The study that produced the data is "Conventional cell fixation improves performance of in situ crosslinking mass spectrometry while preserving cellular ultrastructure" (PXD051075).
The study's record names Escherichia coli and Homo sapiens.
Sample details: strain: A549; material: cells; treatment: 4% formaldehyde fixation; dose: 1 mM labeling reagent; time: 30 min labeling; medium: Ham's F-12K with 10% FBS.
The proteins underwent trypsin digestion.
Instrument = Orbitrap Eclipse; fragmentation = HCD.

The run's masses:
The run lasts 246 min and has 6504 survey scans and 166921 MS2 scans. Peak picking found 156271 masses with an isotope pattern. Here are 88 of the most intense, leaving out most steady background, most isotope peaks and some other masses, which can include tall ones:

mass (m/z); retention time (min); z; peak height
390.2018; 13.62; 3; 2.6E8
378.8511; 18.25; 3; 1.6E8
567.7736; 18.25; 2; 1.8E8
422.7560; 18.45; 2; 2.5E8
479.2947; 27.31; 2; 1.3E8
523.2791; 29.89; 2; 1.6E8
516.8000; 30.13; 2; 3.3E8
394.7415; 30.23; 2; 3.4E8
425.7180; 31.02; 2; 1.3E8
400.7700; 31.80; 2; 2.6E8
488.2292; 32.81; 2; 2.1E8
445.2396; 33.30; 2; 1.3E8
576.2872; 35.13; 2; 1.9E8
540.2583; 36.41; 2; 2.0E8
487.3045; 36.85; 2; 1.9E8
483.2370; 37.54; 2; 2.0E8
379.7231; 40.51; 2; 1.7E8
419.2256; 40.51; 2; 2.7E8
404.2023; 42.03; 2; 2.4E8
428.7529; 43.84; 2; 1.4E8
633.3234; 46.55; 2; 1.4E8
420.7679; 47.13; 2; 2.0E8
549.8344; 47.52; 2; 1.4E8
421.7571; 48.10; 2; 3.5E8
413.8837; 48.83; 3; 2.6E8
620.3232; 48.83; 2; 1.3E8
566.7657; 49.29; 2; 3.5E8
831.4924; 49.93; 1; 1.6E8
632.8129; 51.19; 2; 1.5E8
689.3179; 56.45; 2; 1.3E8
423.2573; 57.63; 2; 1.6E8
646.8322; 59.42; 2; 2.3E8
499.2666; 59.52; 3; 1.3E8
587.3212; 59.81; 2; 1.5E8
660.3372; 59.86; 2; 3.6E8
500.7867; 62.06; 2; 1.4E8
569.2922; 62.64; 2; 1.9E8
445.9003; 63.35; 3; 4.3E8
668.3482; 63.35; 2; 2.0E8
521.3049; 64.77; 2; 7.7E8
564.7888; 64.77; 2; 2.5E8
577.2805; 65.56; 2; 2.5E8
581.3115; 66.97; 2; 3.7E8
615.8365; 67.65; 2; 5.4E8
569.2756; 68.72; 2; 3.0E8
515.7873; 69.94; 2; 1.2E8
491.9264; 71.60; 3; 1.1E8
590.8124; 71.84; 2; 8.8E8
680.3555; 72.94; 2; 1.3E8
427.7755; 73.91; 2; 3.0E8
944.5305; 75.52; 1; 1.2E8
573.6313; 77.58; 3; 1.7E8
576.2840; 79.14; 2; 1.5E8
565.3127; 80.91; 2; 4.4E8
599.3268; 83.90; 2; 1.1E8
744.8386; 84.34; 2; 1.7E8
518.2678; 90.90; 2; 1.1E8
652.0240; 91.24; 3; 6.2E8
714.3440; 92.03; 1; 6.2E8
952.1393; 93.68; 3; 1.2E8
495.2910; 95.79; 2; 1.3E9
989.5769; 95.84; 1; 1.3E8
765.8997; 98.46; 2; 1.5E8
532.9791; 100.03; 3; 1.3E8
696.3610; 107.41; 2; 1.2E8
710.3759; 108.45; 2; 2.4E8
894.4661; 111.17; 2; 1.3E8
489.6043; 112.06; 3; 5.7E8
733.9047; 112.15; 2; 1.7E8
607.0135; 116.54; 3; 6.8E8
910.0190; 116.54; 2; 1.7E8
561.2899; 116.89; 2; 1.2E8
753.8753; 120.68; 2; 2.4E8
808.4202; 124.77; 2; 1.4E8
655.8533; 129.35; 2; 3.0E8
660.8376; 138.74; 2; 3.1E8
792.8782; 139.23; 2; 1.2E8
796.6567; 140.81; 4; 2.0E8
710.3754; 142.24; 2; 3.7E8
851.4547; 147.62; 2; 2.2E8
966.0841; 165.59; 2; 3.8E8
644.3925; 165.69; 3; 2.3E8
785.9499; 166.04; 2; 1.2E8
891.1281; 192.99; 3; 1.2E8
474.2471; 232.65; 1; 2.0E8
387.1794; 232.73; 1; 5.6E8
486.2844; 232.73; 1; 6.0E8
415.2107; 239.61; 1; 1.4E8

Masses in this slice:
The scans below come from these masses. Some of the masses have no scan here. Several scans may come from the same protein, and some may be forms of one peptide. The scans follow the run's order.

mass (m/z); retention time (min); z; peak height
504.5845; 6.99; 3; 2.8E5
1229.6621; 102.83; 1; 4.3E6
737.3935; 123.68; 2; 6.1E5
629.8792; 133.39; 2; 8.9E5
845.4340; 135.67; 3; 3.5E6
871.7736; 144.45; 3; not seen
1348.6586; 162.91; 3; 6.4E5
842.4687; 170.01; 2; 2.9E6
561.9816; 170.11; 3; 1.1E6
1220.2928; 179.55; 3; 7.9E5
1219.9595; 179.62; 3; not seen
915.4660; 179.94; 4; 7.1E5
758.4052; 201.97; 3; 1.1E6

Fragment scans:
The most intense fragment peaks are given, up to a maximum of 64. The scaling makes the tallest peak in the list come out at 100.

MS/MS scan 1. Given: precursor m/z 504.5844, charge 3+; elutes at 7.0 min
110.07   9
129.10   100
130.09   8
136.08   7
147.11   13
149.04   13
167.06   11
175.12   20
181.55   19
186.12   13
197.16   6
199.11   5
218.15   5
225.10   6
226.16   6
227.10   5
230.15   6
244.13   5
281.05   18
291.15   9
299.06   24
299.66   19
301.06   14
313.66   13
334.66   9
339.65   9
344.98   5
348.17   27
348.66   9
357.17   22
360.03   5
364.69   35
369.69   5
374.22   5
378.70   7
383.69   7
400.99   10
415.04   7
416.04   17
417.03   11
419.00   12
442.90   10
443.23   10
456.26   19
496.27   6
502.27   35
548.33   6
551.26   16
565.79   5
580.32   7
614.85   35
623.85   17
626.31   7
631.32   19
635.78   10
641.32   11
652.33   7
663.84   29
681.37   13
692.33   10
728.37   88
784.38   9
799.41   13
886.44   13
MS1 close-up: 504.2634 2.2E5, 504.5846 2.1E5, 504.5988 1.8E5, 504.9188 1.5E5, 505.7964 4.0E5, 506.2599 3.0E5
Ranked matches:
- KIC(+57.02)SHSAPEQQAR 0.99
Source protein: Surfeit locus protein 6 (SURF6, O75683)
Matched peaks: 110.07 = imm(H), 175.12 = y1, 313.66 = b5(2+), 348.17 = b6-H2O(2+), 348.66 = b6-NH3(2+), 357.17 = b6(2+), 364.69 = y6(2+), 374.22 = y3, 383.69 = b7-H2O(2+), 502.27 = y4, 626.31 = b5, 631.32 = y5, 635.78 = y11(2+), 692.33 = y12(2+), 728.37 = y6, 784.38 = b7, 799.41 = y7, 886.44 = y8

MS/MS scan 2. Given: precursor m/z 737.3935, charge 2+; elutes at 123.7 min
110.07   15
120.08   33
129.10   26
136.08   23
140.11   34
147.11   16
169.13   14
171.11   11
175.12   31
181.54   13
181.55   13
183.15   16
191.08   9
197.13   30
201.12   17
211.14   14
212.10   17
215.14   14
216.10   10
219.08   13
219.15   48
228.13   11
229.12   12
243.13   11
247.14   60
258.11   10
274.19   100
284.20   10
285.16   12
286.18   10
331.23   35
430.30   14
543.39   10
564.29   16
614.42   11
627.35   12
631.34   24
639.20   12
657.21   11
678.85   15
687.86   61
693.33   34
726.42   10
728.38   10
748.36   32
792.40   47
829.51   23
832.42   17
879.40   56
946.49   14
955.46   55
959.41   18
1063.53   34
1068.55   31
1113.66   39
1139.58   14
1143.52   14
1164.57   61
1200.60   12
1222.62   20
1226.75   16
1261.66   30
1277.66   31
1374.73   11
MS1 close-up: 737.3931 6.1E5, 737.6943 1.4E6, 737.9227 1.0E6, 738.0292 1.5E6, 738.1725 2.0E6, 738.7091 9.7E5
Ranked matches:
- VPLTK(+56.03)MMEVDVR 0.90
Source protein: Sphingosine-1-phosphate lyase 1 (SGPL1, O95470)
Matched peaks: 169.13 = a2, 175.12 = y1, 197.13 = b2, 274.19 = y2, 627.35 = int PLTK(+56.03)M, 678.85 = y11-H2O(2+), 687.86 = y11(2+), 726.42 = b6, 728.38 = precursor-H2O(2+), 748.36 = y6, 879.40 = y7, 1063.53 = y8, 1068.55 = b9-NH3, 1164.57 = y9, 1200.60 = b10, 1277.66 = y10

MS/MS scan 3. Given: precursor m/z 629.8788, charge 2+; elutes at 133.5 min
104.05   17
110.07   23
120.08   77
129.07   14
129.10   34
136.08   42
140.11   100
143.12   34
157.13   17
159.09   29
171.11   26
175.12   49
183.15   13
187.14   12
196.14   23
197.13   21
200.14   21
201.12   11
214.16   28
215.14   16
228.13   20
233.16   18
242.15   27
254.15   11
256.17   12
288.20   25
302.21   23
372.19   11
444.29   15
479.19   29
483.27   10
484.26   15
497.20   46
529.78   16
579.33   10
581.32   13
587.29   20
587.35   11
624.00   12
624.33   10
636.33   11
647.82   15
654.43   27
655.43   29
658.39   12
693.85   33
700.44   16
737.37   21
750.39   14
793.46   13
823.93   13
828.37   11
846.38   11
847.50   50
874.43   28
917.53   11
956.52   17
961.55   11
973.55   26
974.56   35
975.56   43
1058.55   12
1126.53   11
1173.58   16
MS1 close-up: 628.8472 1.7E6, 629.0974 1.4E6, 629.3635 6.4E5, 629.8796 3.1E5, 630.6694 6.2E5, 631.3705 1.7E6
Ranked matches:
- VAIQFLK(+56.03)DIR 0.90
Source protein: Sphingosine-1-phosphate lyase 1 (SGPL1, O95470)
Matched peaks: 120.08 = imm(F), 143.12 = a2, 171.11 = b2, 175.12 = y1, 288.20 = y2, 587.35 = y4, 700.44 = y5, 847.50 = y6, 975.56 = y7

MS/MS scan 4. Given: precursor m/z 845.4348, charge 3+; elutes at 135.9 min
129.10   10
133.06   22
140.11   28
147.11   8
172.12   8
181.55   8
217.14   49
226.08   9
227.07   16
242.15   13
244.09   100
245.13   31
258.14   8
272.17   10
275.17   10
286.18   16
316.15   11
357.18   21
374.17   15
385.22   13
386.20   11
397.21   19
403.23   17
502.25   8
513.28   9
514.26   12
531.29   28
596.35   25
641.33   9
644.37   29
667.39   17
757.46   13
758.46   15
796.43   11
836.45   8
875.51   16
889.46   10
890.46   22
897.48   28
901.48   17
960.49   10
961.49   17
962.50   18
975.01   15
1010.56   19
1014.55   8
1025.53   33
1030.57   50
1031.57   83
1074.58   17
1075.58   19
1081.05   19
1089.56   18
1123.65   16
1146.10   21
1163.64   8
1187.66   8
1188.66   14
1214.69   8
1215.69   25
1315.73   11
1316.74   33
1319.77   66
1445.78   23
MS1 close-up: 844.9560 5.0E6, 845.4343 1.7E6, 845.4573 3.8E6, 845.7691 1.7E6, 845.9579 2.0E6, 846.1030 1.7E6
Ranked matches:
- DQLQTFSEEHPVLLTEAPLNPR 0.99
Source protein: Alpha-centractin (ACTR1A, P61163)
Matched peaks: 226.08 = b2-H2O, 227.07 = b2-NH3, 244.09 = b2, 272.17 = y2, 357.18 = b3, 596.35 = y5, 667.39 = y6, 796.43 = y7, 897.48 = y8, 901.48 = y16(2+), 975.01 = y17(2+), 1010.56 = y9, 1025.53 = y18(2+), 1081.05 = y19-NH3(2+), 1089.56 = y19(2+), 1123.65 = y10, 1146.10 = y20(2+), 1319.77 = y12

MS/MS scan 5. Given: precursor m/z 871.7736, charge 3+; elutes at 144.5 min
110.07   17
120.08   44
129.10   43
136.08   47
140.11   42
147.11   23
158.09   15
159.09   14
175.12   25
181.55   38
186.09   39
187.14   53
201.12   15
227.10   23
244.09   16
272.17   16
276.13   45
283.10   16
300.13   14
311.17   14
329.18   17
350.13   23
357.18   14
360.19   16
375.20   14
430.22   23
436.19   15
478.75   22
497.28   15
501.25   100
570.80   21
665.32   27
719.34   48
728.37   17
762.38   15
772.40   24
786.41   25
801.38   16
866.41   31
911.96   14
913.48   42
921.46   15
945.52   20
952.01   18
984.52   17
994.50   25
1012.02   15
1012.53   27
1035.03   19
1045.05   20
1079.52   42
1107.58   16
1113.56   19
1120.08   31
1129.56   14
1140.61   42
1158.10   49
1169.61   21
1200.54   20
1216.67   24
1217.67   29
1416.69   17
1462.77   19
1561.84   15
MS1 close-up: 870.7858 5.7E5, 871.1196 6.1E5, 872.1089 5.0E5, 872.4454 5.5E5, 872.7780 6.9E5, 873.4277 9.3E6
Ranked matches: not identified

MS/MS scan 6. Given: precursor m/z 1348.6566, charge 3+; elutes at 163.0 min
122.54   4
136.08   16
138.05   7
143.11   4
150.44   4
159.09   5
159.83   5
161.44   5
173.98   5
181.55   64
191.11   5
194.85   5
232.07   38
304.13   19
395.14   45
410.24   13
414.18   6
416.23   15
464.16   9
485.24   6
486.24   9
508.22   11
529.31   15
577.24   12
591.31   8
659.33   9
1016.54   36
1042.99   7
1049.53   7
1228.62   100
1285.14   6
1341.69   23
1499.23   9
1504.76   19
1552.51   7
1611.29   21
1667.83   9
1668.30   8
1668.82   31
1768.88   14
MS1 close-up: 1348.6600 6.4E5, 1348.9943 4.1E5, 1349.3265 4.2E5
Ranked matches:
- AC(+57.02)YLSINPQK(+57.02)DETLETEKAQYYLPDGSTIEIGPSR 0.15
- AC(+57.02)YLSINPQKDETLETEK(+57.02)AQYYLPDGSTIEIGPSR 0.15
Source protein: Alpha-centractin (ACTR1A, P61163), if the peptide is right
Matched peaks, assuming the first: 136.08 = imm(Y), 232.07 = b2, 395.14 = b3, 416.23 = y4, 508.22 = b4, 529.31 = y5, 577.24 = b5-H2O, 1016.54 = y10, 1228.62 = y12, 1341.69 = y13, 1499.23 = y26(2+), 1504.76 = y14, 1667.83 = y15, 1668.82 = y29(2+), 1768.88 = y31(2+)

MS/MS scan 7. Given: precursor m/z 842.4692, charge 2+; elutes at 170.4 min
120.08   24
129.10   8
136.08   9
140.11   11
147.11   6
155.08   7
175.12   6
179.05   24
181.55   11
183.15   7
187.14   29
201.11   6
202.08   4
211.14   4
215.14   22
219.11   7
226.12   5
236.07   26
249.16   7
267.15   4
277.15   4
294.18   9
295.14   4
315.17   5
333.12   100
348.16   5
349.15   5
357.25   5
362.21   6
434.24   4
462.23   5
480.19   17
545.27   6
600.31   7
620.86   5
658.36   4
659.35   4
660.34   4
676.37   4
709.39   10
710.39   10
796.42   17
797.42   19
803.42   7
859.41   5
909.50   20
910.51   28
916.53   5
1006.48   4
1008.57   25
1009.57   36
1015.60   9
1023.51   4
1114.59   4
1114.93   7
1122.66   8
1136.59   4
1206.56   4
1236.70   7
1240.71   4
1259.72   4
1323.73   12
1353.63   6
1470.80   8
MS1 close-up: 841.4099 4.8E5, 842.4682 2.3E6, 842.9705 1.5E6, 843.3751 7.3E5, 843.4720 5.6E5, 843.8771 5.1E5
Ranked matches:
- TLFSNIVLSGGSTLFK 0.99
Source protein: Alpha-centractin (ACTR1A, P61163)
Matched peaks: 120.08 = imm(F), 129.10 = y1-H2O, 147.11 = y1, 187.14 = a2, 202.08 = int SGG, 215.14 = b2, 277.15 = y2-NH3, 294.18 = y2, 315.17 = int SNI, 349.15 = int FSN, 362.21 = b3, 462.23 = int LFSN, 545.27 = b5-H2O, 658.36 = b6-H2O, 676.37 = b6, 709.39 = y7, 796.42 = y8, 909.50 = y9, 1008.57 = y10
Probable co-eluting peptide: FAEPIGGFQC(+57.02)VFPGC(+57.02) (2+), giving 179.05 = y1, 219.11 = b2, 236.07 = y2, 333.12 = y3, 348.16 = b3, 480.19 = y4, 1206.56 = b11, 1353.63 = b12

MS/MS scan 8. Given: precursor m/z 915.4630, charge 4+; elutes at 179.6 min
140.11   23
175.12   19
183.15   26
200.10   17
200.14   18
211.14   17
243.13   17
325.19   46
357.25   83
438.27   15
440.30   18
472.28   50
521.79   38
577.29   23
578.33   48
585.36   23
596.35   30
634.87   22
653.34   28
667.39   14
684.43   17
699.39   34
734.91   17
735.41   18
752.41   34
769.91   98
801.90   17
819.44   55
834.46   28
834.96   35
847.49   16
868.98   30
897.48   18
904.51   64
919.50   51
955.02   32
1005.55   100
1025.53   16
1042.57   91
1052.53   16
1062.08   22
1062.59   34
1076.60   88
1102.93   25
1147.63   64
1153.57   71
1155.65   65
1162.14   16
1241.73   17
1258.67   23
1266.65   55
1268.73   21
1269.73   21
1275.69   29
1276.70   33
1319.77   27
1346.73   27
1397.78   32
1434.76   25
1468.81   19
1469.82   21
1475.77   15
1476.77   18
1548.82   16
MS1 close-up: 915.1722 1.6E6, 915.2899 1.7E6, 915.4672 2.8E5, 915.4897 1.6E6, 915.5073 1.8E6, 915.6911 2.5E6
Ranked matches:
- IWQYVYSK(+56.03)DQ(+0.98)LQTFSEEHPVLLTEAPLNPR 0.15
- IWQYVYSK(+56.03)DQLQ(+0.98)TFSEEHPVLLTEAPLNPR 0.10
- IWQ(+0.98)YVYSK(+56.03)DQLQTFSEEHPVLLTEAPLNPR 0.10
Source protein: Alpha-centractin (ACTR1A, P61163), if the peptide is right
Matched peaks, assuming the first: 175.12 = y1, 596.35 = y5, 667.39 = y6, 897.48 = y8, 1025.53 = y18(2+), 1319.77 = y12

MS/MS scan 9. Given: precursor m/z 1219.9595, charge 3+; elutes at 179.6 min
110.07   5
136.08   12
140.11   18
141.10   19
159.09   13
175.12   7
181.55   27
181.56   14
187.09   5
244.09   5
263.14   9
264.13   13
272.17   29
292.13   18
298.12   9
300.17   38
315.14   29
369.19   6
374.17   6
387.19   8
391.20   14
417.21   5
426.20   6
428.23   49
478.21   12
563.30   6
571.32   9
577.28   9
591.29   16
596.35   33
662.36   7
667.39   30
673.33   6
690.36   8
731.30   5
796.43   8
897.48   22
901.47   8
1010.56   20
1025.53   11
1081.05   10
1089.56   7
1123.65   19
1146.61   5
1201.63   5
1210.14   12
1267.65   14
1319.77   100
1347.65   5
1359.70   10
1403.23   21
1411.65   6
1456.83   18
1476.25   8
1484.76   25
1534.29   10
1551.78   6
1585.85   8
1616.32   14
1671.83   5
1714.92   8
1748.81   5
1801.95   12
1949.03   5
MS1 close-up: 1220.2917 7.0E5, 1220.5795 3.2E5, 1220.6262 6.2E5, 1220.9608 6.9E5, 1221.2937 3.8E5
Relative to scan 4, this peptide measures about 1123.57 Da heavier. Shared peaks include that scan's y7, y8, y9, y10, y12, y16(2+), y18(2+) and y19(2+).
Ranked matches:
- IWQYVYSK(+56.03)DQLQTFSEEHPVLLTEAPLNPR 0.90
Source protein: Alpha-centractin (ACTR1A, P61163)
Matched peaks: 110.07 = imm(H), 136.08 = imm(Y), 159.09 = imm(W), 175.12 = y1, 244.09 = int DQ, 263.14 = int YV, 264.13 = int QY-CO, 272.17 = y2, 292.13 = int QY, 300.17 = b2, 315.14 = int WQ, 369.19 = y3-NH3, 387.19 = int SK(+56.03)D, 391.20 = int QYV, 426.20 = int YVY, 428.23 = b3, 478.21 = int WQY, 563.30 = a4, 577.28 = int WQYV, 591.29 = b4, 596.35 = y5, 662.36 = a5, 667.39 = y6, 673.33 = b5-NH3, 690.36 = b5, 796.43 = y7, 897.48 = y8, 901.47 = y16(2+), 1010.56 = y9, 1025.53 = y18(2+), 1081.05 = y19-NH3(2+), 1089.56 = y19(2+), 1123.65 = y10, 1201.63 = y21-NH3(2+), 1210.14 = y21(2+), 1267.65 = y22(2+), 1319.77 = y12, 1359.70 = y23(2+), 1403.23 = y24(2+), 1456.83 = y13, 1476.25 = y25-NH3(2+), 1484.76 = y25(2+), 1534.29 = y26(2+), 1714.92 = y15, 1801.95 = y16

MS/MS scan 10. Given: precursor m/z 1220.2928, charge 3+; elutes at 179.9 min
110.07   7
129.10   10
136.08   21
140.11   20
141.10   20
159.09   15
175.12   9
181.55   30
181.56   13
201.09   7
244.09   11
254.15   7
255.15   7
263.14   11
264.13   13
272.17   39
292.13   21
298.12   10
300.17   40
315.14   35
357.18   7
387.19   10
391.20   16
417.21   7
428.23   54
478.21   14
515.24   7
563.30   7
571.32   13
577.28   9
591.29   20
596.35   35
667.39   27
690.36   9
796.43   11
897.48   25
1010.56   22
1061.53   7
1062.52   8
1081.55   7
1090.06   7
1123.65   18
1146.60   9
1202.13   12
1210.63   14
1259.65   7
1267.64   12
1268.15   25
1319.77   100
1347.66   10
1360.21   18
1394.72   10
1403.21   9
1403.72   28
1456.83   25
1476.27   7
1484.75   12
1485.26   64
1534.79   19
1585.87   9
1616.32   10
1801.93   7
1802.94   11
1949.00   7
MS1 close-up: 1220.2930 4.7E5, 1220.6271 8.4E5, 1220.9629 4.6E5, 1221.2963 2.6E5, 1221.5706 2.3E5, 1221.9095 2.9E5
Against scan 9, the neutral mass is about 1.00 Da heavier. Shared peaks include scan 9's y7, y8, y9, y10, y12, y13, y16 and y22(2+). Shifted by that mass, divided by the ion's charge: scan 9's y23(2+) to 1360.21, y24(2+) to 1403.72, y25(2+) to 1485.26, y26(2+) to 1534.79.
Ranked matches:
- IWQYVYSK(+57.02)DQLQTFSEEHPVLLTEAPLNPR 0.85
Source protein: Alpha-centractin (ACTR1A, P61163)
Matched peaks: 110.07 = imm(H), 136.08 = imm(Y), 159.09 = imm(W), 175.12 = y1, 201.09 = int EA, 244.09 = int DQ, 255.15 = y2-NH3, 263.14 = int YV, 264.13 = int QY-CO, 272.17 = y2, 292.13 = int QY, 300.17 = b2, 315.14 = int WQ, 357.18 = int DQL, 391.20 = int QYV, 428.23 = b3, 478.21 = int WQY, 563.30 = a4, 577.28 = int WQYV, 591.29 = b4, 596.35 = y5, 667.39 = y6, 690.36 = b5, 796.43 = y7, 897.48 = y8, 1010.56 = y9, 1123.65 = y10, 1267.64 = y22(2+), 1268.15 = y22(2+) M+1, 1319.77 = y12, 1360.21 = y23(2+), 1394.72 = y24-H2O(2+), 1403.72 = y24(2+), 1456.83 = y13, 1485.26 = y25(2+), 1534.79 = y26(2+), 1585.87 = y14, 1616.32 = y27(2+), 1801.93 = y16, 1802.94 = y16 M+1, 1949.00 = y17

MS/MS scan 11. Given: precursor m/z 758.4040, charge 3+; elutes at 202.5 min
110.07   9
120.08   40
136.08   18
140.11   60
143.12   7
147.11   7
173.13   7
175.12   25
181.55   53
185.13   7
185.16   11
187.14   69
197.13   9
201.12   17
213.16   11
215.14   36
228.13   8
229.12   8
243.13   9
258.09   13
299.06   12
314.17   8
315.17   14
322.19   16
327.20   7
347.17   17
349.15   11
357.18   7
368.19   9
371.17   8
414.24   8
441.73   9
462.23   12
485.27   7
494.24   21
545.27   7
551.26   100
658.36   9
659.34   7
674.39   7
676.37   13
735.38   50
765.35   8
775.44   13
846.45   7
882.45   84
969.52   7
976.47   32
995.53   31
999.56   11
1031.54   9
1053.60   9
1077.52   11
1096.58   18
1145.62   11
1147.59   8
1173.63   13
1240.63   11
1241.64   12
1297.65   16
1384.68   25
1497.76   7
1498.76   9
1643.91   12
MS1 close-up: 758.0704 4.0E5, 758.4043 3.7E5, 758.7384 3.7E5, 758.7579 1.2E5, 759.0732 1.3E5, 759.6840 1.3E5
Ranked matches:
- TLFSNIVLSGGSTLFK(+56.03)GFGDR selected as M+1 0.90
Source protein: Alpha-centractin (ACTR1A, P61163)
Matched peaks: 120.08 = imm(F), 173.13 = int LS-CO, 175.12 = y1, 185.16 = int IV-CO, 187.14 = a2, 197.13 = b2-H2O, 201.12 = int LS, 213.16 = int IV, 215.14 = b2, 228.13 = int NI, 315.17 = int SNI, 327.20 = int NIV, 347.17 = y3, 349.15 = int FSN, 368.19 = y6(2+), 414.24 = int SNIV, 441.73 = y7(2+), 462.23 = int LFSN, 494.24 = y4, 545.27 = b5-H2O, 551.26 = y5, 658.36 = b6-H2O, 659.34 = b6-NH3, 676.37 = b6, 735.38 = y6, 775.44 = b7, 846.45 = y16-H2O(2+), 882.45 = y7, 995.53 = y8, 1096.58 = y9, 1240.63 = y11, 1241.64 = y11 M+1, 1297.65 = y12, 1384.68 = y13, 1497.76 = y14, 1498.76 = y14 M+1

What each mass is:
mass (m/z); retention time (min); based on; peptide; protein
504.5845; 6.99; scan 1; KIC(+57.02)SHSAPEQQAR; SURF6
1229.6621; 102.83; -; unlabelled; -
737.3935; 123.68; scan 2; VPLTK(+56.03)MMEVDVR; SGPL1
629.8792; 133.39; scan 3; VAIQFLK(+56.03)DIR; SGPL1
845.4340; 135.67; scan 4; DQLQTFSEEHPVLLTEAPLNPR; ACTR1A
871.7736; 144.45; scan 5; unlabelled; -
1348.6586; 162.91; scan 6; AC(+57.02)YLSINPQK(+57.02)DETLETEKAQYYLPDGSTIEIGPSR (only a guess); ACTR1A, if the peptide is right
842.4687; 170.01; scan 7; TLFSNIVLSGGSTLFK; ACTR1A
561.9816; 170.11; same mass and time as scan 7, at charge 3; TLFSNIVLSGGSTLFK; ACTR1A
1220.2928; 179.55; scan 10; IWQYVYSK(+57.02)DQLQTFSEEHPVLLTEAPLNPR; ACTR1A
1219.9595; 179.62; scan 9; IWQYVYSK(+56.03)DQLQTFSEEHPVLLTEAPLNPR; ACTR1A
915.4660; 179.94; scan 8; IWQYVYSK(+56.03)DQ(+0.98)LQTFSEEHPVLLTEAPLNPR (only a guess); ACTR1A, if the peptide is right
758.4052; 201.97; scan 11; TLFSNIVLSGGSTLFK(+56.03)GFGDR selected as M+1; ACTR1A

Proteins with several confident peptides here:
- Scans 2 and 3: 2 peptides of Sphingosine-1-phosphate lyase 1 (SGPL1, O95470). These scans cover residues 259-270 and 496-505 of its 568 residues.
- Scans 4, 7, 9, 10 and 11: 4 peptides of Alpha-centractin (ACTR1A, P61163). These scans cover residues 89-118 and 293-313 of its 376 residues. Scans 6 and 8 may belong here too.